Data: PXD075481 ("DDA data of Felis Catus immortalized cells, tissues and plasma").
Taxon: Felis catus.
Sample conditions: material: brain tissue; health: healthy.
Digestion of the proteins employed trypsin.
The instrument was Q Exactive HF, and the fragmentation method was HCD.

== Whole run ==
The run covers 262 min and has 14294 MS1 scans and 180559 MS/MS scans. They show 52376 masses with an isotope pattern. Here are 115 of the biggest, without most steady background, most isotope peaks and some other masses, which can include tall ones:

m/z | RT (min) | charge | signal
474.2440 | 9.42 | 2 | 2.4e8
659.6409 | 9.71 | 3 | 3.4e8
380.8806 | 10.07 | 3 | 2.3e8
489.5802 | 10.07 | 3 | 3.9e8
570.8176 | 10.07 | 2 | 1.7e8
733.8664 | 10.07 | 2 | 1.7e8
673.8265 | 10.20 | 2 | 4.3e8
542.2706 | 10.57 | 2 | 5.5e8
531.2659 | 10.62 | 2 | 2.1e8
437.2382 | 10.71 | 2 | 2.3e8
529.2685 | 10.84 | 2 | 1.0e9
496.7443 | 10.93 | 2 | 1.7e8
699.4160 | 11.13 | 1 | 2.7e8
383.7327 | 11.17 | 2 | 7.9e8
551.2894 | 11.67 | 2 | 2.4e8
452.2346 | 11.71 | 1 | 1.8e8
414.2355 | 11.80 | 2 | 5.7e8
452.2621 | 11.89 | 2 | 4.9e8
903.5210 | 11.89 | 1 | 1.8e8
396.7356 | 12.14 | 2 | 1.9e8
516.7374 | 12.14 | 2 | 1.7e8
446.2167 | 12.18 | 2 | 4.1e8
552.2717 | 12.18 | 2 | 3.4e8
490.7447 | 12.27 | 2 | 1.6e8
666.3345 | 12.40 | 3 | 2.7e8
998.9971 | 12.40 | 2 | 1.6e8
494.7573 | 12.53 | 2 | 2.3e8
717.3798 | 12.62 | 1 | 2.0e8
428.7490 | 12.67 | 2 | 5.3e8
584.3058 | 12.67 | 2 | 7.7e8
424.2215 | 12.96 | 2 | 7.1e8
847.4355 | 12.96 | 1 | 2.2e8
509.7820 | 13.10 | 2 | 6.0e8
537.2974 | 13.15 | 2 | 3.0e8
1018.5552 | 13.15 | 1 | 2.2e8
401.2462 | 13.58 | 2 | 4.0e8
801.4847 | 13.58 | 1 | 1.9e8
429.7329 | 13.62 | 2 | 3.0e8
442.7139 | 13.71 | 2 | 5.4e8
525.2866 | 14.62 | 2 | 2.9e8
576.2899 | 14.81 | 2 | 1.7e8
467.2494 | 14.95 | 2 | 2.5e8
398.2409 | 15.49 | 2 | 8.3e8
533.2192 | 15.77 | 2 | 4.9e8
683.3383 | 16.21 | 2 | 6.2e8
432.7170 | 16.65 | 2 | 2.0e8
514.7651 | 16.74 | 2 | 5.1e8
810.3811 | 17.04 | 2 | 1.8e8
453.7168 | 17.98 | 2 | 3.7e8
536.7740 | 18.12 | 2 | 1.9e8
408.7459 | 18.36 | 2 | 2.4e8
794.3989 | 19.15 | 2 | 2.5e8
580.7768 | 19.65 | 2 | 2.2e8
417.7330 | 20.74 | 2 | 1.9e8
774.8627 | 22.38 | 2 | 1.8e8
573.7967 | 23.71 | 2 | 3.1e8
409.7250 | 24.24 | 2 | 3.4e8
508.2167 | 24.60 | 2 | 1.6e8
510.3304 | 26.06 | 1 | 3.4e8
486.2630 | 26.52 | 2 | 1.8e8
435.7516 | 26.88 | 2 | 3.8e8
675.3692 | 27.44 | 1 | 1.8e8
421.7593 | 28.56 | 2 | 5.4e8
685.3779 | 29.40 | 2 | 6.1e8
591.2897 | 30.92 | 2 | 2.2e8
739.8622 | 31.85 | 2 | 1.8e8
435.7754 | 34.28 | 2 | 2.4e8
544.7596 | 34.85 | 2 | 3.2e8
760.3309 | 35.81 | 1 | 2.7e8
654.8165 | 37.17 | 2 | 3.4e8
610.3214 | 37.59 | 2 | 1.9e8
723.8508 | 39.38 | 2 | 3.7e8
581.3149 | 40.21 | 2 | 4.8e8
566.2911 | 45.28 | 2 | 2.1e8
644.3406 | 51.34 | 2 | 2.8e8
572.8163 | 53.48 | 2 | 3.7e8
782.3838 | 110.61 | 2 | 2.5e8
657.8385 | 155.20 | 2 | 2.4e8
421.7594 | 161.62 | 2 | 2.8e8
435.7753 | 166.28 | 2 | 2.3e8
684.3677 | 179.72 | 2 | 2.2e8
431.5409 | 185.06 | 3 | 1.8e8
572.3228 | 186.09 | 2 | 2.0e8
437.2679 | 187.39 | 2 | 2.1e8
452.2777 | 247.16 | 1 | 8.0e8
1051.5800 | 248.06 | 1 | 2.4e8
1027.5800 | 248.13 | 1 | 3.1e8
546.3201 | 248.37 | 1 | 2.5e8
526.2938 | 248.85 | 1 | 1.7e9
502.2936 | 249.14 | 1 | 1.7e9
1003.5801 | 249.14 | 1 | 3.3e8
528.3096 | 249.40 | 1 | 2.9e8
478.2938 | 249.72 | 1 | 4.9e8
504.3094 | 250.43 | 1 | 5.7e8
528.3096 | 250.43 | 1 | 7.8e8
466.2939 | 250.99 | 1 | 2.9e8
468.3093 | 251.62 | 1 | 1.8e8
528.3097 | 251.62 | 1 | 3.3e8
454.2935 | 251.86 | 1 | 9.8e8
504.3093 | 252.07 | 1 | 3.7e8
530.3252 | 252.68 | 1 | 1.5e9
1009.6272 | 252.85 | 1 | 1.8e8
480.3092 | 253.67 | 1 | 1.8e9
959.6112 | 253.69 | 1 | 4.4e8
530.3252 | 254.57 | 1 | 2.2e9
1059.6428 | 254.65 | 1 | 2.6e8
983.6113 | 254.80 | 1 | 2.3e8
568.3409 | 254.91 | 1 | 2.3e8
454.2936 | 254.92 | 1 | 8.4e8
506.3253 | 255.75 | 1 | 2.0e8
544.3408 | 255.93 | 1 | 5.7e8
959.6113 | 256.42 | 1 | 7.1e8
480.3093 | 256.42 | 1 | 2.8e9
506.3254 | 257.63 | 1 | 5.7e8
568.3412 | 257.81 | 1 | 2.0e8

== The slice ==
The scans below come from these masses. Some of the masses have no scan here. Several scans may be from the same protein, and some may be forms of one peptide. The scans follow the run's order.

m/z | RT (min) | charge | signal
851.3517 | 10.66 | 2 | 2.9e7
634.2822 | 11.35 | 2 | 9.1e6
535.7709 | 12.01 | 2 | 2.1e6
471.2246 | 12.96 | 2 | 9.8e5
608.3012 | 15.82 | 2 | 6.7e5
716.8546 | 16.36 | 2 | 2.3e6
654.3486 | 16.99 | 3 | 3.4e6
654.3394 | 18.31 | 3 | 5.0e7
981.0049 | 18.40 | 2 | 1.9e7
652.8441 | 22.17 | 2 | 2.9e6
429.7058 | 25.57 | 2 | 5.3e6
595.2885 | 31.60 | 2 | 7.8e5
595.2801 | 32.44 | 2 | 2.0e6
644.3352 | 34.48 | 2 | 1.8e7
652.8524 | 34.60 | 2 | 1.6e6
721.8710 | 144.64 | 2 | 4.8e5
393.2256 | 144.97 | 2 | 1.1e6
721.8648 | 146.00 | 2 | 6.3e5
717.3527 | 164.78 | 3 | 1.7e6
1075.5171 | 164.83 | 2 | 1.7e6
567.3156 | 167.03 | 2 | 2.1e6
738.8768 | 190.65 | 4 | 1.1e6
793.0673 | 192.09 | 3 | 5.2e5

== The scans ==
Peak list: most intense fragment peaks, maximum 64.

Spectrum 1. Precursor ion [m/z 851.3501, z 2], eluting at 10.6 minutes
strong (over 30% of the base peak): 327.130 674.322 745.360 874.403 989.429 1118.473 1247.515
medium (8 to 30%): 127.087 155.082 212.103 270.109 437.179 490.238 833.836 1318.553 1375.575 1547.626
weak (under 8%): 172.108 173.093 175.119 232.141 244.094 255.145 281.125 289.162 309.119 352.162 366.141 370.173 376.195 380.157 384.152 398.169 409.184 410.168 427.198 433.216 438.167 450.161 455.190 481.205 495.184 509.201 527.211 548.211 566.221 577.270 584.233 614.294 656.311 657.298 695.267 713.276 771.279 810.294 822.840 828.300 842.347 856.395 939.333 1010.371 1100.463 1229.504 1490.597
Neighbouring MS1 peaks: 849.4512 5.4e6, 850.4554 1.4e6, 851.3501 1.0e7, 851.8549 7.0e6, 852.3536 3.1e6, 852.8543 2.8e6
Fragment annotation: [(127.087, "a2"), (155.082, "b2"), (175.119, "y1"), (212.103, "b3"), (232.141, "y2"), (244.094, "int. DGA"), (270.109, "int. PGD"), (289.162, "y3"), (309.119, "b4-H2O"), (327.130, "b4"), (366.141, "b5-H2O"), (376.195, "y4"), (384.152, "b5"), (398.169, "int. PGDGA"), (433.216, "y5"), (437.179, "b6-H2O"), (455.190, "b6"), (490.238, "y6"), (527.211, "int. PGDGAE"), (566.221, "b7-H2O"), (577.270, "y7"), (584.233, "b7"), (656.311, "y8-H2O"), (657.298, "y8-NH3"), (674.322, "y8"), (695.267, "b8-H2O"), (713.276, "b8"), (745.360, "y9"), (810.294, "b9-H2O"), (822.840, "y18^2"), (828.300, "b9"), (842.347, "precursor-H2O^2"), (856.395, "y10-H2O"), (874.403, "y10"), (939.333, "b10-H2O"), (989.429, "y11"), (1010.371, "b11-H2O"), (1100.463, "y12-H2O"), (1118.473, "y12"), (1229.504, "y13-H2O"), (1247.515, "y13"), (1318.553, "y14"), (1375.575, "y15"), (1490.597, "y16"), (1547.626, "y17")]
Matches:
* GPGDGAEEDEAPSGGSGGR (99%)
Source protein: Cell cycle exit and neuronal differentiation 1 (CEND1, A0ABI7W5J5)

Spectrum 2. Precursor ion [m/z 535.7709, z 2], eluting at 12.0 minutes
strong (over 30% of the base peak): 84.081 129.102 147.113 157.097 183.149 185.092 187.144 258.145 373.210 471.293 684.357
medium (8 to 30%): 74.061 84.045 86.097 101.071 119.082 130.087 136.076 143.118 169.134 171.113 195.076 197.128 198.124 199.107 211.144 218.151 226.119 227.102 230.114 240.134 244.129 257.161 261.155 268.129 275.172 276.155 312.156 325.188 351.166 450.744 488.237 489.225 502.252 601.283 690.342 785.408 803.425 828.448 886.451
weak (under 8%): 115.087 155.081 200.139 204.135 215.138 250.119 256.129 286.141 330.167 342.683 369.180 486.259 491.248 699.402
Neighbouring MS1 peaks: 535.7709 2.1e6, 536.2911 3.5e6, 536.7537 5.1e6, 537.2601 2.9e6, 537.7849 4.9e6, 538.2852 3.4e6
Fragment annotation: [(74.061, "immonium T"), (84.045, "immonium E-H2O"), (84.081, "immonium K-NH3"), (129.102, "y1-H2O"), (130.087, "y1-NH3"), (147.113, "y1"), (157.097, "a2"), (185.092, "b2"), (258.145, "a3"), (268.129, "b3-H2O"), (276.155, "y2"), (286.141, "b3"), (312.156, "int. PVD"), (342.683, "y6^2"), (369.180, "b4-H2O"), (373.210, "y3"), (488.237, "y4"), (684.357, "y6"), (785.408, "y7"), (886.451, "y8")]
Matches:
* SPTTPVDPEK (99%)
Source protein: Calmodulin regulated spectrin associated protein family member 2 (CAMSAP2, A0ABI7W5K7)

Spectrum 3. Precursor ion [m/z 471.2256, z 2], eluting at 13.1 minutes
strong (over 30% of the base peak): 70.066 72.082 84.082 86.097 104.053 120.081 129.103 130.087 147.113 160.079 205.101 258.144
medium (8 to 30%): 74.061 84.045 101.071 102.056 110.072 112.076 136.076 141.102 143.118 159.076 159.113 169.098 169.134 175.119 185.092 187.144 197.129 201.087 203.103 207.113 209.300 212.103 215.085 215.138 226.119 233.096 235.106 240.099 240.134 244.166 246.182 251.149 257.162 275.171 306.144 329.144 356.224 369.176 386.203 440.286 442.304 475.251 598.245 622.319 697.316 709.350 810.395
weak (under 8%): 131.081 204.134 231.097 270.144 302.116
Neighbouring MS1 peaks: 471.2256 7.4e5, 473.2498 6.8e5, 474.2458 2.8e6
Fragment annotation: [(74.061, "immonium T"), (84.045, "immonium E-H2O"), (84.082, "immonium K-NH3"), (101.071, "immonium Q"), (102.056, "immonium E"), (104.053, "immonium M"), (120.081, "immonium F"), (129.103, "y1-H2O"), (130.087, "y1-NH3"), (147.113, "y1"), (205.101, "a2"), (215.085, "b2-H2O"), (233.096, "b2"), (257.162, "y2-H2O"), (258.144, "y2-NH3"), (275.171, "y2"), (302.116, "b3-H2O"), (306.144, "int. SFA"), (329.144, "int. AEQ"), (386.203, "y3-H2O"), (475.251, "y4"), (622.319, "y5"), (709.350, "y6"), (810.395, "y7")]
Matches:
* MTSFAEQK (99%)
Source protein: Calmodulin regulated spectrin associated protein family member 2 (CAMSAP2, A0ABI7W5K7)

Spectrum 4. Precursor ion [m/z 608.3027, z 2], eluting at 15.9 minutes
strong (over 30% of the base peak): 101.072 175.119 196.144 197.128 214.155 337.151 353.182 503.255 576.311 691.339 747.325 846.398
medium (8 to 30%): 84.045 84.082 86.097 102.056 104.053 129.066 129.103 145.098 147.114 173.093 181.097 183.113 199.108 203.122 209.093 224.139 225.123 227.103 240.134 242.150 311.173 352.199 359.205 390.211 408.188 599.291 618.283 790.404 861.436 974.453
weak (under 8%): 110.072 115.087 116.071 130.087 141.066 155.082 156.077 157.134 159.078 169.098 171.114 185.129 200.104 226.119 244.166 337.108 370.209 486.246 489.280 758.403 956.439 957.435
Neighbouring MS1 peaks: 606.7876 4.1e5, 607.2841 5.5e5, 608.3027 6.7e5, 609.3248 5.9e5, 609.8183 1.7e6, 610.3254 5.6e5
Fragment annotation: [(84.045, "immonium E-H2O"), (101.072, "immonium Q"), (102.056, "a1"), (175.119, "y1"), (199.108, "a2"), (209.093, "b2-H2O"), (227.103, "b2"), (337.151, "b3-H2O"), (390.211, "y4"), (408.188, "b4-H2O"), (486.246, "y10-H2O^2"), (489.280, "y5"), (576.311, "y6"), (599.291, "precursor-H2O^2"), (691.339, "y7"), (790.404, "y8"), (861.436, "y9")]
Matches:
* EPQAVDSVASGR (99%)
Source protein: Protein KTI12 homolog (KTI12, A0ABI7YUA1)

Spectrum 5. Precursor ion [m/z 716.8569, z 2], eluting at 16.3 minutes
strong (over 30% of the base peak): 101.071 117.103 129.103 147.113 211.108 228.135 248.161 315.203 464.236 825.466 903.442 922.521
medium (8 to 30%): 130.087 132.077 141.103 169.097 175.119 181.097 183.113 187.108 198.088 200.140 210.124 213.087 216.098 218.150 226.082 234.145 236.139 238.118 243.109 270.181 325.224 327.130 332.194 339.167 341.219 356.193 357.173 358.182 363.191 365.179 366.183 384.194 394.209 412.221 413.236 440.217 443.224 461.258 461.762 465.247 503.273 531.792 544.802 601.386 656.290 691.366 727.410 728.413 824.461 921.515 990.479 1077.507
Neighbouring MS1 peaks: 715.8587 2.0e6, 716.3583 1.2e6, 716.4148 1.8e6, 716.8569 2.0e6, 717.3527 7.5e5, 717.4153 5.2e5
Fragment annotation: [(101.071, "immonium Q"), (129.103, "y1-H2O"), (130.087, "y1-NH3"), (147.113, "y1"), (200.140, "a2"), (210.124, "b2-H2O"), (211.108, "b2-NH3"), (228.135, "b2"), (248.161, "y2"), (327.130, "int. PDN"), (339.167, "b3-NH3"), (356.193, "b3"), (363.191, "y3"), (440.217, "int. PDNI"), (443.224, "b4"), (464.236, "y4"), (656.290, "int. PDNITD"), (691.366, "y6"), (903.442, "y8"), (990.479, "y9"), (1077.507, "y10")]
Matches:
* LNQSSPDNITDTK (99%)
Source protein: Calmodulin regulated spectrin associated protein family member 2 (CAMSAP2, A0ABI7W5K7)

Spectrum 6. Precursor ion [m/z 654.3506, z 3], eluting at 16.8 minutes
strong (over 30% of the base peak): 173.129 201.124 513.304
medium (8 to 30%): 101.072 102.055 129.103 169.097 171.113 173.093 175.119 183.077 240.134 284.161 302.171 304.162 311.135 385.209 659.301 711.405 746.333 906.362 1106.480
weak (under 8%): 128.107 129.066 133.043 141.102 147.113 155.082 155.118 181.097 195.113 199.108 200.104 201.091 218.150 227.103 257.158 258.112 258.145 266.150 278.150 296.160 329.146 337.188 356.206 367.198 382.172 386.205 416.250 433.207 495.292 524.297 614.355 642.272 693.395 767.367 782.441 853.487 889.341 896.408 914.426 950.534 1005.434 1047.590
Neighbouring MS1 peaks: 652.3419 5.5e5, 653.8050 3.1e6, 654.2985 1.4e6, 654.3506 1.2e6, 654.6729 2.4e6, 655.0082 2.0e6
Fragment annotation: [(101.072, "immonium Q"), (102.055, "a1"), (129.103, "y1-H2O"), (147.113, "y1"), (173.093, "a2"), (183.077, "b2-H2O"), (201.124, "y2-NH3"), (218.150, "y2"), (240.134, "int. PAA"), (257.158, "y5^2"), (266.150, "int. PPA"), (278.150, "int. PTP-H2O"), (296.160, "int. PTP"), (302.171, "y3-NH3"), (311.135, "b3-H2O"), (329.146, "b3"), (337.188, "int. PPAA"), (356.206, "y7^2"), (367.198, "int. APTP"), (382.172, "b4-H2O"), (386.205, "int. EKQ"), (416.250, "y4"), (495.292, "y5-H2O"), (513.304, "y5"), (524.297, "y11^2"), (614.355, "y6"), (693.395, "y7-H2O"), (711.405, "y7"), (767.367, "b7-H2O"), (782.441, "y8"), (853.487, "y9"), (896.408, "b8-H2O"), (914.426, "b8"), (950.534, "y10"), (1047.590, "y11")]
Matches:
* EAQAEKQEPPAAPTPPTAK (90%)
Source protein: Cell cycle exit and neuronal differentiation 1 (CEND1, A0ABI7W5J5)
Likely interfering peptide: TVTVC(+57.02)SPEEER, charge 2, m/z 653.80; its peaks: y1 175.119, y2 304.162, y3 433.207, y5 659.301, y6 746.333, y7 906.362, y8 1005.434, y9 1106.480

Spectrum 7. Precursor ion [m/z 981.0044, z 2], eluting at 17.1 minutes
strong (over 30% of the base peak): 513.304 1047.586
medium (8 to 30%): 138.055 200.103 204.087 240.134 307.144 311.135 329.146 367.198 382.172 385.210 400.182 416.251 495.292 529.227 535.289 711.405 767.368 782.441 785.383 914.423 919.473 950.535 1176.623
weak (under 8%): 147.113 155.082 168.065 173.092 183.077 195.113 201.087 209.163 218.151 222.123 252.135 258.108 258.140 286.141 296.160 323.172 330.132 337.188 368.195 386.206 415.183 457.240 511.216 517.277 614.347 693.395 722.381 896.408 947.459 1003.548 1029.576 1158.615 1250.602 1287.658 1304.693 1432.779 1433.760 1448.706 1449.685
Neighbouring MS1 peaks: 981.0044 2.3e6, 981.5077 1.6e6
Same neutral mass as scan 6, in a different charge state and at about the same time. Recurring here: scan 6's y2, y4, y5, y6, y7, y8, y10 and y11.
Fragment annotation: [(147.113, "y1"), (173.092, "a2"), (183.077, "b2-H2O"), (195.113, "int. PP"), (200.103, "int. AQ"), (201.087, "b2"), (218.151, "y2"), (240.134, "int. PAA"), (258.108, "int. QE"), (296.160, "int. PTP"), (311.135, "b3-H2O"), (329.146, "b3"), (337.188, "int. PPAA"), (367.198, "int. APTP"), (368.195, "int. EKQ-H2O"), (382.172, "b4-H2O"), (386.206, "int. EKQ"), (400.182, "b4"), (416.251, "y4"), (457.240, "int. QAEK"), (495.292, "y5-H2O"), (511.216, "b5-H2O"), (513.304, "y5"), (529.227, "b5"), (535.289, "int. PPAAPT"), (614.347, "y6"), (693.395, "y7-H2O"), (711.405, "y7"), (767.368, "b7-H2O"), (782.441, "y8"), (785.383, "b7"), (896.408, "b8-H2O"), (914.423, "b8"), (950.535, "y10"), (1029.576, "y11-H2O"), (1047.586, "y11"), (1158.615, "y12-H2O"), (1176.623, "y12"), (1250.602, "b12"), (1287.658, "y13-NH3"), (1304.693, "y13"), (1432.779, "y14"), (1448.706, "b14")]
Matches:
* EAQAEKQEPPAAPTPPTAK (99%)
Source protein: Cell cycle exit and neuronal differentiation 1 (CEND1, A0ABI7W5J5)

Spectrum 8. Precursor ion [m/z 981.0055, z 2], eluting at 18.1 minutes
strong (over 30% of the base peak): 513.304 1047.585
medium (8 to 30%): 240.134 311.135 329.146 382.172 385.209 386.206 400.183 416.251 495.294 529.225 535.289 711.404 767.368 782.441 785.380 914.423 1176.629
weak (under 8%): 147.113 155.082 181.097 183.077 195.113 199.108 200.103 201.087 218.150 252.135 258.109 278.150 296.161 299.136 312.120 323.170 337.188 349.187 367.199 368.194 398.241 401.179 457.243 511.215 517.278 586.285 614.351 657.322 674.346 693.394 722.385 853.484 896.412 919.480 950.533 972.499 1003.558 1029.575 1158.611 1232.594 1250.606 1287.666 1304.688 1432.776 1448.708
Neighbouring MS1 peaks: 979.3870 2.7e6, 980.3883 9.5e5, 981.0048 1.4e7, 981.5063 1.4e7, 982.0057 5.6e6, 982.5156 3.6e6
The same precursor as scan 7. Shared peaks include that scan's y6, y7, y8, y10, y11, y12, y13 and y14.
Fragment annotation: [(147.113, "y1"), (181.097, "int. PT-H2O"), (183.077, "b2-H2O"), (195.113, "int. PP"), (199.108, "int. PT"), (200.103, "int. AQ"), (201.087, "b2"), (218.150, "y2"), (240.134, "int. PAA"), (258.109, "int. QE"), (278.150, "int. PTP-H2O"), (296.161, "int. PTP"), (311.135, "b3-H2O"), (312.120, "b3-NH3"), (329.146, "b3"), (337.188, "int. PPAA"), (367.199, "int. APTP"), (368.194, "int. EKQ-H2O"), (382.172, "b4-H2O"), (386.206, "int. EKQ"), (398.241, "y4-H2O"), (400.183, "b4"), (416.251, "y4"), (457.243, "int. QAEK"), (495.294, "y5-H2O"), (511.215, "b5-H2O"), (513.304, "y5"), (529.225, "b5"), (535.289, "int. PPAAPT"), (614.351, "y6"), (657.322, "b6"), (693.394, "y7-H2O"), (711.404, "y7"), (767.368, "b7-H2O"), (782.441, "y8"), (785.380, "b7"), (853.484, "y9"), (896.412, "b8-H2O"), (914.423, "b8"), (950.533, "y10"), (972.499, "precursor-NH3^2"), (1029.575, "y11-H2O"), (1047.585, "y11"), (1158.611, "y12-H2O"), (1176.629, "y12"), (1232.594, "b12-H2O"), (1250.606, "b12"), (1287.666, "y13-NH3"), (1304.688, "y13"), (1432.776, "y14"), (1448.708, "b14")]
Matches:
* EAQAEKQEPPAAPTPPTAK (99%)
Source protein: Cell cycle exit and neuronal differentiation 1 (CEND1, A0ABI7W5J5)

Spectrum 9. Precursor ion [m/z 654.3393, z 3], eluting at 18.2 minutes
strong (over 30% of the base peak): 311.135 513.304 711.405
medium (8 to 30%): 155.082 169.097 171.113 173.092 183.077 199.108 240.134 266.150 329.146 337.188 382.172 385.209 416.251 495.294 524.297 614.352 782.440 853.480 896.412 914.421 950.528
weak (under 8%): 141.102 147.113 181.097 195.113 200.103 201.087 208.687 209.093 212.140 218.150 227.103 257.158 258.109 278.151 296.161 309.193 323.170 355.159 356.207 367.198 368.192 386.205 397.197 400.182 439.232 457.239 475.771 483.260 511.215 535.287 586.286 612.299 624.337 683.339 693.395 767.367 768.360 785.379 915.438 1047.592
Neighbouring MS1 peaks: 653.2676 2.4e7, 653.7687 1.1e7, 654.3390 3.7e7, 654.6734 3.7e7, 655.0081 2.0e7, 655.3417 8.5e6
Same neutral mass as scan 8, at another charge and at about the same time. Recurring here: scan 8's y4, y5, y6, y7, y8, y9, y10 and y11.
Fragment annotation: [(141.102, "int. PA-CO"), (147.113, "y1"), (169.097, "int. PA"), (171.113, "int. PT-CO"), (173.092, "a2"), (181.097, "int. PT-H2O"), (183.077, "b2-H2O"), (195.113, "int. PP"), (199.108, "int. PT"), (200.103, "int. AQ"), (201.087, "b2"), (209.093, "int. EP-H2O"), (218.150, "y2"), (227.103, "int. EP"), (240.134, "int. PAA"), (257.158, "y5^2"), (258.109, "int. QE"), (266.150, "int. PPA"), (278.151, "int. PTP-H2O"), (296.161, "int. PTP"), (311.135, "b3-H2O"), (329.146, "b3"), (337.188, "int. PPAA"), (355.159, "int. QEP"), (356.207, "y7^2"), (367.198, "int. APTP"), (368.192, "int. EKQ-H2O"), (382.172, "b4-H2O"), (386.205, "int. EKQ"), (400.182, "b4"), (416.251, "y4"), (457.239, "int. QAEK"), (475.771, "y10^2"), (483.260, "int. KQEP"), (495.294, "y5-H2O"), (511.215, "b5-H2O"), (513.304, "y5"), (524.297, "y11^2"), (535.287, "int. PPAAPT"), (614.352, "y6"), (693.395, "y7-H2O"), (711.405, "y7"), (767.367, "b7-H2O"), (768.360, "b7-NH3"), (782.440, "y8"), (785.379, "b7"), (853.480, "y9"), (896.412, "b8-H2O"), (914.421, "b8"), (950.528, "y10"), (1047.592, "y11")]
Matches:
* EAQAEKQEPPAAPTPPTAK (99%)
Source protein: Cell cycle exit and neuronal differentiation 1 (CEND1, A0ABI7W5J5)

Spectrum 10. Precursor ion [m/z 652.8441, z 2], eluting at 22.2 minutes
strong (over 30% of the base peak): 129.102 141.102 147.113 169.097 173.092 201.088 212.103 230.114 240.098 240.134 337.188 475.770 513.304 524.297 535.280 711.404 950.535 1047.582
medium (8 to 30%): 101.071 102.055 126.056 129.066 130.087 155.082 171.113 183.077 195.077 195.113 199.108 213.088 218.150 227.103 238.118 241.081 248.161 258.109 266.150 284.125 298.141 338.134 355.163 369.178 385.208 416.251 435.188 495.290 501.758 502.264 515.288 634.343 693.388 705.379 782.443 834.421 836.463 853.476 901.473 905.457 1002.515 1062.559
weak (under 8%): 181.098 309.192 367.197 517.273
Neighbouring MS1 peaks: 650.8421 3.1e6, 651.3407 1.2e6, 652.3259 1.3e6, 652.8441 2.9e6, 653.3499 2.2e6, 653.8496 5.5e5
Compared with scan 7, the neutral mass is about 656.32 Da lighter. Shared peaks include scan 7's y1, y2, y4, y5, y7, y8, y10 and y11. Moved by the same mass: that scan's b8 to 258.109 (b2 here).
Fragment annotation: [(101.071, "a1"), (102.055, "immonium E"), (129.102, "y1-H2O"), (130.087, "y1-NH3"), (141.102, "int. PA-CO"), (147.113, "y1"), (155.082, "int. TA-H2O"), (169.097, "int. PA"), (171.113, "int. PT-CO"), (173.092, "int. TA"), (181.098, "int. PT-H2O"), (195.113, "int. PP"), (199.108, "int. PT"), (218.150, "y2"), (227.103, "int. EP"), (230.114, "a2"), (240.098, "b2-H2O"), (240.134, "int. PAA"), (241.081, "b2-NH3"), (258.109, "b2"), (266.150, "int. PPA"), (337.188, "int. PPAA"), (338.134, "b3-NH3"), (355.163, "b3"), (367.197, "int. APTP"), (416.251, "y4"), (435.188, "b4-NH3"), (475.770, "y10^2"), (495.290, "y5-H2O"), (513.304, "y5"), (515.288, "y11-H2O^2"), (524.297, "y11^2"), (693.388, "y7-H2O"), (711.404, "y7"), (782.443, "y8"), (853.476, "y9"), (950.535, "y10"), (1047.582, "y11")]
Matches:
* QEPPAAPTPPTAK (99%)
Source protein: Cell cycle exit and neuronal differentiation 1 (CEND1, A0ABI7W5J5)
Likely interfering peptide: EATPAEAVSAETK, charge 2, m/z 652.33; its peaks: b2 201.088, y2 248.161, y6 634.343, y7 705.379, y8 834.421, y9 905.457, y10 1002.515

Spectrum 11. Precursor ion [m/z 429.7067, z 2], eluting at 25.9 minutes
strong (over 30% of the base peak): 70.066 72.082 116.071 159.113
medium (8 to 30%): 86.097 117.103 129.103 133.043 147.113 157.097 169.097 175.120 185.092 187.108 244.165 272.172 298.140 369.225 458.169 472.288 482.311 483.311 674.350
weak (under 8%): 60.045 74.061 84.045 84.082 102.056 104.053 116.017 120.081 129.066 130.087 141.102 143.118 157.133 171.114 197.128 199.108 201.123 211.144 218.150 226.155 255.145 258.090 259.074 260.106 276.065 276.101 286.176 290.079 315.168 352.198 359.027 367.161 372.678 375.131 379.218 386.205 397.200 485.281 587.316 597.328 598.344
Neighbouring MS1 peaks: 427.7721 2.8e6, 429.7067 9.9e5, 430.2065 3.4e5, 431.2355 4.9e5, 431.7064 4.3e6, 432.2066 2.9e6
Fragment annotation: [(60.045, "a1"), (70.066, "immonium P"), (72.082, "immonium V"), (84.045, "immonium E-H2O"), (102.056, "immonium E"), (116.071, "y1"), (133.043, "immonium C(cam)"), (159.113, "a2"), (169.097, "b2-H2O"), (187.108, "b2"), (197.128, "int. VP"), (258.090, "y2-H2O"), (276.101, "y2"), (286.176, "b3"), (290.079, "int. EC(+57.02)"), (298.140, "int. PAE"), (458.169, "y4-H2O")]
Matches:
* SVVPAEC(+57.02)P (95%)
Source protein: IgG lambda chain constant region (A0A291NH33)

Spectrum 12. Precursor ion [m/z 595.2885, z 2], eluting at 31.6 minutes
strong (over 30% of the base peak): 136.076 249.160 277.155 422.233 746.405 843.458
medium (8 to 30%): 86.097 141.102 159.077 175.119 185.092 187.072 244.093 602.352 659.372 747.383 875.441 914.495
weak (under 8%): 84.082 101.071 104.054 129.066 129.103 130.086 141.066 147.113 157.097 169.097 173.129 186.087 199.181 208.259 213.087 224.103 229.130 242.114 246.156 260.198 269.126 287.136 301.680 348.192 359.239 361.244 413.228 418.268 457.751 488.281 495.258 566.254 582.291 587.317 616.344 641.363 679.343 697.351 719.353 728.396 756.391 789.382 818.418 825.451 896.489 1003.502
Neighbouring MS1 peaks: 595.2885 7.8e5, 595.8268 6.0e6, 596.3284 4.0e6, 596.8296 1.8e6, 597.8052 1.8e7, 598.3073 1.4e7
Fragment annotation: [(86.097, "immonium L/I"), (101.071, "immonium Q"), (104.054, "immonium M"), (159.077, "a2"), (175.119, "y1"), (187.072, "b2"), (229.130, "y2-NH3"), (244.093, "b3"), (246.156, "y2"), (359.239, "y3"), (488.281, "y4"), (616.344, "y5"), (747.383, "y6"), (818.418, "y7"), (875.441, "y8"), (1003.502, "y10")]
Matches:
* GEGAGAMQELAR (99%)
Source protein: Translocase of inner mitochondrial membrane 17B (PCSK1N, A0ABI7W313)
Likely interfering peptide: YLAPSGPSGTLK, charge 2, m/z 595.83; its peaks: y1 147.113, y2 260.198, b2 277.155, b3 348.192, y3 361.244, y4 418.268, y6 602.352, y7 659.372, y8 746.405, y9 843.458, y10 914.495

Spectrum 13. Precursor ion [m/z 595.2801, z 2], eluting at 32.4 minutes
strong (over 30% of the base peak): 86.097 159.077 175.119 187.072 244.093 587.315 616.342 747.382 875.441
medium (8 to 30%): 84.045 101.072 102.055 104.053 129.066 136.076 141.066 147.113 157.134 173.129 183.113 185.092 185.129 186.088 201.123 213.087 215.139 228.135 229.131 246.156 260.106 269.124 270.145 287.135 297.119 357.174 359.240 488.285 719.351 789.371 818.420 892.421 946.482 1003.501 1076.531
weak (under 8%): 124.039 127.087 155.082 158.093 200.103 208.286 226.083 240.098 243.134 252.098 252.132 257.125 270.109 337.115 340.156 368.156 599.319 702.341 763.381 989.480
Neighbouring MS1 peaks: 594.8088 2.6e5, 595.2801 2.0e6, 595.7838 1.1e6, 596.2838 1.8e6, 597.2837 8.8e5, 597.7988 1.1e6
The same precursor as scan 12. Recurring here: scan 12's y2, y3, y4, y5, y6, y7, y8 and y10.
Fragment annotation: [(84.045, "immonium E-H2O"), (86.097, "immonium L/I"), (101.072, "immonium Q"), (102.055, "immonium E"), (104.053, "immonium M"), (129.066, "int. GA"), (157.134, "int. LA-CO"), (158.093, "y1-NH3"), (159.077, "a2"), (175.119, "y1"), (185.129, "int. LA"), (186.088, "int. GAG"), (187.072, "b2"), (200.103, "int. AGA"), (215.139, "int. EL-CO"), (226.083, "b3-H2O"), (229.131, "y2-NH3"), (243.134, "int. EL"), (244.093, "b3"), (246.156, "y2"), (257.125, "int. GAGA"), (260.106, "int. MQ"), (297.119, "b4-H2O"), (359.240, "y3"), (488.285, "y4"), (599.319, "y5-NH3"), (616.342, "y5"), (747.382, "y6"), (818.420, "y7"), (875.441, "y8"), (946.482, "y9"), (1003.501, "y10")]
Matches:
* GEGAGAMQELAR (99%)
Source protein: Translocase of inner mitochondrial membrane 17B (PCSK1N, A0ABI7W313)

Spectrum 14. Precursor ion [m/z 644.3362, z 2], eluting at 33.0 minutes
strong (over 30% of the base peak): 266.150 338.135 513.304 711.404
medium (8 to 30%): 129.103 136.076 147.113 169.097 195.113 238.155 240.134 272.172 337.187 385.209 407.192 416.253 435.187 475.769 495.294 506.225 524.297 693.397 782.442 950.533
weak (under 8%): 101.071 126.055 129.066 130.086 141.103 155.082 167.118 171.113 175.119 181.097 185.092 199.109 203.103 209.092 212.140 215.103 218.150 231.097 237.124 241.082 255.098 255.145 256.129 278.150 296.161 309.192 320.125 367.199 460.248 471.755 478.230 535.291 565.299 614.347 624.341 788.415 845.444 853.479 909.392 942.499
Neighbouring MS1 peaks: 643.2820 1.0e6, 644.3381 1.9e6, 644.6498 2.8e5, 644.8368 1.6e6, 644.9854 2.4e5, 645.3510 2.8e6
Compared with scan 10, the neutral mass is about 17.02 Da lighter. Shared peaks include that scan's y4, y5, y7, y8, y9, y10, y10^2 and y11^2.
Fragment annotation: [(101.071, "immonium Q"), (129.103, "y1-H2O"), (130.086, "y1-NH3"), (141.103, "int. PA-CO"), (147.113, "y1"), (167.118, "int. PP-CO"), (169.097, "int. PA"), (171.113, "int. PT-CO"), (181.097, "int. PT-H2O"), (195.113, "int. PP"), (199.109, "int. PT"), (218.150, "y2"), (240.134, "int. PAA"), (241.082, "b2"), (266.150, "int. PPA"), (278.150, "int. PTP-H2O"), (296.161, "int. PTP"), (320.125, "b3-H2O"), (337.187, "int. PPAA"), (338.135, "b3"), (367.199, "int. APTP"), (407.192, "a4"), (416.253, "y4"), (435.187, "b4"), (475.769, "y10^2"), (478.230, "a5"), (495.294, "y5-H2O"), (506.225, "b5"), (513.304, "y5"), (524.297, "y11^2"), (535.291, "int. PPAAPT"), (565.299, "int. PTPPTA"), (614.347, "y6"), (693.397, "y7-H2O"), (711.404, "y7"), (782.442, "y8"), (853.479, "y9"), (950.533, "y10")]
Matches:
* (-17.03)-QEPPAAPTPPTAK (99%)
Source protein: Cell cycle exit and neuronal differentiation 1 (CEND1, A0ABI7W5J5)

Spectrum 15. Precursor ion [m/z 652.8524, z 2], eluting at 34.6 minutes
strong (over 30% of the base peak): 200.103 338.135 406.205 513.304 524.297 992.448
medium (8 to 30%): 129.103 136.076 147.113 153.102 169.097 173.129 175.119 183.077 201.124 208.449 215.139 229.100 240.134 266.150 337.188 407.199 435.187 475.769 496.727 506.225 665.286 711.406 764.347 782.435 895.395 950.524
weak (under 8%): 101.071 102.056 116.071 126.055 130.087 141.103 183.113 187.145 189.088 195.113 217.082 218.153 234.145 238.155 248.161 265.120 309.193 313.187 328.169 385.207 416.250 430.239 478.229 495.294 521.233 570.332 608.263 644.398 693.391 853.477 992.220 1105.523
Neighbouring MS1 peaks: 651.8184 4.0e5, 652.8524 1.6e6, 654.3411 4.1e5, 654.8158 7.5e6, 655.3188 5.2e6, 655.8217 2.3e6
Same precursor as scan 10, but 12 min later. The peaks in common include that scan's y4, y5, y7, y8, y9, y10, y10^2 and y11^2.
Fragment annotation: [(101.071, "a1"), (102.056, "immonium E"), (129.103, "y1-H2O"), (130.087, "y1-NH3"), (147.113, "y1"), (201.124, "y2-NH3"), (218.153, "y2"), (240.134, "int. PAA"), (266.150, "int. PPA"), (337.188, "int. PPAA"), (338.135, "b3-NH3"), (416.250, "y4"), (435.187, "b4-NH3"), (475.769, "y10^2"), (495.294, "y5-H2O"), (506.225, "b5-NH3"), (513.304, "y5"), (524.297, "y11^2"), (693.391, "y7-H2O"), (711.406, "y7"), (782.435, "y8"), (853.477, "y9"), (950.524, "y10")]
Matches:
* QEPPAAPTPPTAK (99%)
Source protein: Cell cycle exit and neuronal differentiation 1 (CEND1, A0ABI7W5J5)

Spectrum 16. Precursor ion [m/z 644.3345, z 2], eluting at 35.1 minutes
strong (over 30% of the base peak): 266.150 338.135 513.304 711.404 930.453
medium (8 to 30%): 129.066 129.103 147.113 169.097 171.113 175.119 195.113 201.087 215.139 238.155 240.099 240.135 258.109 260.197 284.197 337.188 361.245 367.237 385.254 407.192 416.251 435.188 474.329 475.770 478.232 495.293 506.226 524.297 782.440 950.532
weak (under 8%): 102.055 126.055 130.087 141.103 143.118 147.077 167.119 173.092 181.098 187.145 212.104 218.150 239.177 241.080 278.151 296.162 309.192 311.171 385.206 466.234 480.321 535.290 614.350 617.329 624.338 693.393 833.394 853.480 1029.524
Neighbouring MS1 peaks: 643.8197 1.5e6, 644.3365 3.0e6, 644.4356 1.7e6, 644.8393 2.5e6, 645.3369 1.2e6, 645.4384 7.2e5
Same precursor as scan 14, but 2 min later. Recurring here: that scan's y5, y6, y7, y8, y9, y10, y10^2 and y11^2.
Fragment annotation: [(102.055, "immonium E"), (129.103, "y1-H2O"), (130.087, "y1-NH3"), (141.103, "int. PA-CO"), (147.113, "y1"), (167.119, "int. PP-CO"), (169.097, "int. PA"), (173.092, "int. TA"), (195.113, "int. PP"), (218.150, "y2"), (240.135, "int. PAA"), (241.080, "b2"), (266.150, "int. PPA"), (278.151, "int. PTP-H2O"), (296.162, "int. PTP"), (337.188, "int. PPAA"), (338.135, "b3"), (407.192, "a4"), (416.251, "y4"), (435.188, "b4"), (475.770, "y10^2"), (478.232, "a5"), (495.293, "y5-H2O"), (506.226, "b5"), (513.304, "y5"), (524.297, "y11^2"), (535.290, "int. PPAAPT"), (614.350, "y6"), (693.393, "y7-H2O"), (711.404, "y7"), (782.440, "y8"), (853.480, "y9"), (950.532, "y10")]
Matches:
* (-17.03)-QEPPAAPTPPTAK (99%)
Source protein: Cell cycle exit and neuronal differentiation 1 (CEND1, A0ABI7W5J5)

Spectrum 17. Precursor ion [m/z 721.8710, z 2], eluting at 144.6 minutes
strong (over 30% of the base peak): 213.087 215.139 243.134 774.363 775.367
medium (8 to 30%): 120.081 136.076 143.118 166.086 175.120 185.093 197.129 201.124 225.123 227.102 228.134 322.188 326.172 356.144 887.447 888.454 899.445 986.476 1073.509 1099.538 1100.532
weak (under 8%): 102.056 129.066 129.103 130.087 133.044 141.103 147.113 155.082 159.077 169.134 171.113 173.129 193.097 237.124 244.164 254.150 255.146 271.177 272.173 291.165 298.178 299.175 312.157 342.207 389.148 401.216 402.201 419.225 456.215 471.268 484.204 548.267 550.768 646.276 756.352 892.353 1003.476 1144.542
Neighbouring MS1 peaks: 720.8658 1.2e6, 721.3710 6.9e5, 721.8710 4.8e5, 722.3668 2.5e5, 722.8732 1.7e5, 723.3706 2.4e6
Fragment annotation: [(102.056, "immonium E"), (143.118, "a2"), (171.113, "b2"), (175.120, "y1"), (228.134, "b3"), (255.146, "y2-NH3"), (271.177, "a4"), (272.173, "y2"), (299.175, "b4"), (471.268, "y5"), (899.445, "y9"), (986.476, "y10"), (1073.509, "y11"), (1144.542, "y12")]
Matches:
* GLGAASSPMAEAGAPR (90%)
Source protein: Translocase of inner mitochondrial membrane 17B (PCSK1N, A0ABI7W313)
Likely interfering peptide: EIVPDIPEEQGSK, charge 2, m/z 720.87; its peaks: y1 147.113, b2 243.134, y3 291.165, y4 419.225, y5 548.267, y7 774.363, y8 887.447

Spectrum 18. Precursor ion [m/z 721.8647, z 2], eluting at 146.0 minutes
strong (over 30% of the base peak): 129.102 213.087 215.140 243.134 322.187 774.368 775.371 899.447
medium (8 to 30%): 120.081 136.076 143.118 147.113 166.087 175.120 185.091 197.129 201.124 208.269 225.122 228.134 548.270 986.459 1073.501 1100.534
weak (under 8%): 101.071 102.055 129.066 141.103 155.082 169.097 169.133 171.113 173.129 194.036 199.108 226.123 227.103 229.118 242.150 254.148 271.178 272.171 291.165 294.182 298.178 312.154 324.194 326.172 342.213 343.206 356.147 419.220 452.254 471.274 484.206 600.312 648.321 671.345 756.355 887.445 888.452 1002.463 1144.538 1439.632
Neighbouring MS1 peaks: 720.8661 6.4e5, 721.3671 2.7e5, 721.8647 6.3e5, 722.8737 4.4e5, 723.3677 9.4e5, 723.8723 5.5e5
The same precursor as scan 17. Recurring here: scan 17's b3, y1, y2, y5, y9, y10, y11 and y12.
Fragment annotation: [(102.055, "immonium E"), (143.118, "a2"), (171.113, "b2"), (175.120, "y1"), (228.134, "b3"), (272.171, "y2"), (343.206, "y3"), (471.274, "y5"), (600.312, "y6"), (671.345, "y7"), (899.447, "y9"), (986.459, "y10"), (1073.501, "y11"), (1144.538, "y12")]
Matches:
* GLGAASSPMAEAGAPR (99%)
Source protein: Translocase of inner mitochondrial membrane 17B (PCSK1N, A0ABI7W313)

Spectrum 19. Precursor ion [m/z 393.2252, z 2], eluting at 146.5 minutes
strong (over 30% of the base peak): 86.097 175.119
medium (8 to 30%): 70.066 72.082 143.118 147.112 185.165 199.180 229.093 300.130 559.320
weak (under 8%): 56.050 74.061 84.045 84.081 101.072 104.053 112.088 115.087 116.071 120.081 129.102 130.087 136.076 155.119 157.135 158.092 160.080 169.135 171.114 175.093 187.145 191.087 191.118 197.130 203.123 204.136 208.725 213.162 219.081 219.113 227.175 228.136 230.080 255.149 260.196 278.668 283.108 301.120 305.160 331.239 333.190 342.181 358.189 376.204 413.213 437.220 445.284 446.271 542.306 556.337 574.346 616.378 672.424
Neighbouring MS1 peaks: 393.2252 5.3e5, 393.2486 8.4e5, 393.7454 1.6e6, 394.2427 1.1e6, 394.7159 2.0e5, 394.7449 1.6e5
Fragment annotation: none made
Matches: unassigned

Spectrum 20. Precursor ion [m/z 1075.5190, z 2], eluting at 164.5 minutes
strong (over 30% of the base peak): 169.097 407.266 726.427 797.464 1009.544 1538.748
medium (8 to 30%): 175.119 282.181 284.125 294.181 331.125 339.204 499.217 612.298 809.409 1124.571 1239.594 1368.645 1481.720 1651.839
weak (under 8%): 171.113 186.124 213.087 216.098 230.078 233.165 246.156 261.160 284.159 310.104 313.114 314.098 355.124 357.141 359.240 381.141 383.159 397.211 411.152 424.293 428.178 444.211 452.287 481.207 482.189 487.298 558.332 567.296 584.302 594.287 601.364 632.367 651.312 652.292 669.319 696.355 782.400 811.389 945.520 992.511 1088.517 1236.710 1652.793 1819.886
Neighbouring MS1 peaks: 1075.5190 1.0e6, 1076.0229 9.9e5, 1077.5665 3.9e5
Fragment annotation: [(169.097, "int. PA"), (171.113, "int. LG"), (175.119, "y1"), (213.087, "int. DP"), (216.098, "b2"), (230.078, "int. ND"), (246.156, "y2"), (282.181, "int. PAL"), (284.125, "int. DPA"), (313.114, "b3-H2O"), (314.098, "b3-NH3"), (331.125, "b3"), (339.204, "int. PALG"), (359.240, "y3"), (397.211, "int. DPAL"), (411.152, "b4-NH3"), (428.178, "b4"), (452.287, "int. PALGL"), (481.207, "b5-H2O"), (482.189, "b5-NH3"), (487.298, "y4"), (499.217, "b5"), (558.332, "y5"), (584.302, "a6"), (594.287, "b6-H2O"), (612.298, "b6"), (651.312, "b7-H2O"), (652.292, "b7-NH3"), (669.319, "b7"), (726.427, "y7"), (782.400, "b8"), (797.464, "y8"), (992.511, "y10-NH3"), (1009.544, "y10"), (1124.571, "y11"), (1239.594, "y12"), (1368.645, "y13"), (1481.720, "y14"), (1538.748, "y15"), (1651.839, "y16")]
Matches:
* TNDPALGLEDDPDAPAAQLAR (99%)
Source protein: Translocase of inner mitochondrial membrane 17B (PCSK1N, A0ABI7W313)

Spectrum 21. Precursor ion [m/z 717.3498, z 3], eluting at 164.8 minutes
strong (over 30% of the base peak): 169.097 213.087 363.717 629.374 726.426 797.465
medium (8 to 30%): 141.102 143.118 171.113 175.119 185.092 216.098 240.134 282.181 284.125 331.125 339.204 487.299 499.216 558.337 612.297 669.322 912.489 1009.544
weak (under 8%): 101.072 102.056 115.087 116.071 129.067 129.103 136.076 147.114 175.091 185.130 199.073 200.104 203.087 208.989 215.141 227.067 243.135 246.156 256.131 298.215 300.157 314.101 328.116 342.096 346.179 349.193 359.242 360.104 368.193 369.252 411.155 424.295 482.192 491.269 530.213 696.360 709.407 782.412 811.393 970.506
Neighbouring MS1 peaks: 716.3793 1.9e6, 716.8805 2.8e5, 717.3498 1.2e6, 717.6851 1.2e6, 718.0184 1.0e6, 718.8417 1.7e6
Same neutral mass as scan 20, in a different charge state and at about the same time. The peaks in common include scan 20's y1, y2, y3, y4, y5, y7, y8 and y10.
Fragment annotation: [(101.072, "immonium Q"), (102.056, "immonium E"), (141.102, "int. PA-CO"), (143.118, "int. LG-CO"), (169.097, "int. PA"), (171.113, "int. LG"), (175.119, "y1"), (185.092, "int. DP-CO"), (185.130, "int. AL"), (199.073, "b2-NH3"), (200.104, "int. AQ"), (213.087, "int. DP"), (215.141, "int. LE-CO"), (216.098, "b2"), (240.134, "int. APA"), (243.135, "int. LE"), (246.156, "y2"), (282.181, "int. PAL"), (284.125, "int. DPA"), (300.157, "int. GLE"), (314.101, "b3-NH3"), (328.116, "int. DDP"), (331.125, "b3"), (339.204, "int. PALG"), (342.096, "int. EDD-H2O"), (359.242, "y3"), (360.104, "int. EDD"), (363.717, "y7^2"), (368.193, "int. PAAQ"), (411.155, "b4-NH3"), (482.192, "b5-NH3"), (487.299, "y4"), (499.216, "b5"), (558.337, "y5"), (612.297, "b6"), (629.374, "y6"), (669.322, "b7"), (709.407, "y7-NH3"), (726.426, "y7"), (782.412, "b8"), (797.465, "y8"), (912.489, "y9"), (1009.544, "y10")]
Matches:
* TNDPALGLEDDPDAPAAQLAR (99%)
Source protein: Translocase of inner mitochondrial membrane 17B (PCSK1N, A0ABI7W313)

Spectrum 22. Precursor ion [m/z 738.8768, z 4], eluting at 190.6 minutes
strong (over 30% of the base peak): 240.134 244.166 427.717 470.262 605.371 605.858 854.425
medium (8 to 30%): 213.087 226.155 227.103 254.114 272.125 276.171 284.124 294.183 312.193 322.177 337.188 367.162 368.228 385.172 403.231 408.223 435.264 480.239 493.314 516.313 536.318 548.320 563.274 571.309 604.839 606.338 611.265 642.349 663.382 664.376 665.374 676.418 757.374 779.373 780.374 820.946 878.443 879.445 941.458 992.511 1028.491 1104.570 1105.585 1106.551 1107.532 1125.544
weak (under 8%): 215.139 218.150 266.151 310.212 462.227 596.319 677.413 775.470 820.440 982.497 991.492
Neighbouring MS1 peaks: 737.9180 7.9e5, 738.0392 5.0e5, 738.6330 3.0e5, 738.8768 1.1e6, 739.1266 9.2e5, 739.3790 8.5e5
Fragment annotation: [(213.087, "int. DP"), (215.139, "int. TL"), (226.155, "y2-H2O"), (227.103, "int. PE"), (240.134, "int. APA"), (244.166, "y2"), (254.114, "int. PSS-H2O"), (266.151, "int. PAP"), (272.125, "int. PSS"), (284.124, "b3"), (294.183, "int. PTL-H2O"), (312.193, "int. PTL"), (337.188, "int. PAPA"), (367.162, "b4-H2O"), (385.172, "b4"), (408.223, "int. PAPAA"), (427.717, "y8^2"), (462.227, "y9-H2O^2"), (470.262, "y4"), (563.274, "y11^2"), (571.309, "y5"), (611.265, "int. PDATPE"), (642.349, "y6"), (757.374, "y7"), (854.425, "y8"), (941.458, "y9"), (1028.491, "y10"), (1107.532, "y11-H2O"), (1125.544, "y11")]
Matches:
* ADPTLLNN(+0.98)HSNLKPAPAAPSSPDATPEPK selected as M+1 (30%)
* ADPTLLN(+0.98)NHSNLKPAPAAPSSPDATPEPK selected as M+1 (25%)
* ADPTLLNNHSN(+0.98)LKPAPAAPSSPDATPEPK selected as M+1 (25%)
* ADPTLLNNHSNLKPAPAAPSSPDATPEPK selected as M+2 (5%)
Source protein: Cell cycle exit and neuronal differentiation 1 (CEND1, A0ABI7W5J5)

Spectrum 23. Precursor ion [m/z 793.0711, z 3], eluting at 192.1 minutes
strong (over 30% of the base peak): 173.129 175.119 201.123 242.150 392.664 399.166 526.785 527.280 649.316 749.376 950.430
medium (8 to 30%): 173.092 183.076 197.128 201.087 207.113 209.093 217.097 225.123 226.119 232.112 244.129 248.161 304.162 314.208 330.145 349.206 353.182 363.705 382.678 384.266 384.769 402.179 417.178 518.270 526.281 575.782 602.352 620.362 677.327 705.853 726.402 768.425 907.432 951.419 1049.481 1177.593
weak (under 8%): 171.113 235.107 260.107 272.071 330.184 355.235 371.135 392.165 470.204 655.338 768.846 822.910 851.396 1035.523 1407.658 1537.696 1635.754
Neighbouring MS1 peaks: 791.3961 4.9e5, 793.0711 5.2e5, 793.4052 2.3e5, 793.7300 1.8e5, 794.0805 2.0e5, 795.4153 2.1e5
Fragment annotation: [(175.119, "y1"), (225.123, "b2-NH3"), (242.150, "b2"), (304.162, "y2"), (355.235, "b3"), (402.179, "int. IQC(+57.02)"), (677.327, "y5"), (705.853, "b12-NH3^2"), (768.846, "y13^2"), (907.432, "b16-H2O^2"), (950.430, "y8"), (1049.481, "y9"), (1177.593, "y10"), (1407.658, "y12"), (1635.754, "y14")]
Matches:
* LQIQC(+57.02)VVEDDKVGTDMLEER (90%)
Source protein: Elongation factor 1-beta (EEF1B2, A0ABI7ZC41)

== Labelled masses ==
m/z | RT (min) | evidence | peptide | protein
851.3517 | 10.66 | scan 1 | GPGDGAEEDEAPSGGSGGR | CEND1
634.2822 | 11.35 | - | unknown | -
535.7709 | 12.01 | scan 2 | SPTTPVDPEK | CAMSAP2
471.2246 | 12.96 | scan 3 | MTSFAEQK | CAMSAP2
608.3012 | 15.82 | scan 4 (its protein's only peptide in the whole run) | EPQAVDSVASGR | KTI12 (rests on one peptide)
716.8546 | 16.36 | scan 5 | LNQSSPDNITDTK | CAMSAP2
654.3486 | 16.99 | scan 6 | EAQAEKQEPPAAPTPPTAK | CEND1
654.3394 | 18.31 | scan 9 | EAQAEKQEPPAAPTPPTAK | CEND1
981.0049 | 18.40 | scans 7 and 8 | EAQAEKQEPPAAPTPPTAK | CEND1
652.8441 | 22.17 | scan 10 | QEPPAAPTPPTAK | CEND1
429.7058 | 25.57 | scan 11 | SVVPAEC(+57.02)P | IgG lambda chain constant region (A0A291NH33)
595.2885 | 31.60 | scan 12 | GEGAGAMQELAR | PCSK1N
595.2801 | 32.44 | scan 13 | GEGAGAMQELAR | PCSK1N
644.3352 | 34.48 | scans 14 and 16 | (-17.03)-QEPPAAPTPPTAK | CEND1
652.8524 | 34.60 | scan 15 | QEPPAAPTPPTAK | CEND1
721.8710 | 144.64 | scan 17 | GLGAASSPMAEAGAPR | PCSK1N
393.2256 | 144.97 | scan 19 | unknown | -
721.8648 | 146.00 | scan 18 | GLGAASSPMAEAGAPR | PCSK1N
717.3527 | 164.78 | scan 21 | TNDPALGLEDDPDAPAAQLAR | PCSK1N
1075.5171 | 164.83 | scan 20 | TNDPALGLEDDPDAPAAQLAR | PCSK1N
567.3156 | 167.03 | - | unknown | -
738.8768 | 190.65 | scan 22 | ADPTLLNN(+0.98)HSNLKPAPAAPSSPDATPEPK selected as M+1 (uncertain) | CEND1
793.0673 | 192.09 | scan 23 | LQIQC(+57.02)VVEDDKVGTDMLEER | EEF1B2

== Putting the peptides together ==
- Scans 1, 6, 7, 8, 9, 10, 14, 15, 16 and 22: 4 peptides of Cell cycle exit and neuronal differentiation 1 (CEND1, A0ABI7W5J5). These scans cover residues 43-61 and 67-114 of its 149 residues.
- Scans 2, 3 and 5: 3 peptides of Calmodulin regulated spectrin associated protein family member 2 (CAMSAP2, A0ABI7W5K7). These scans cover residues 597-609, 699-706 and 864-873 of its 1500 residues.
- Scans 12, 13, 17, 18, 20 and 21: 3 peptides of Translocase of inner mitochondrial membrane 17B (PCSK1N, A0ABI7W313). These scans cover residues 46-61, 70-81 and 122-142 of its 264 residues.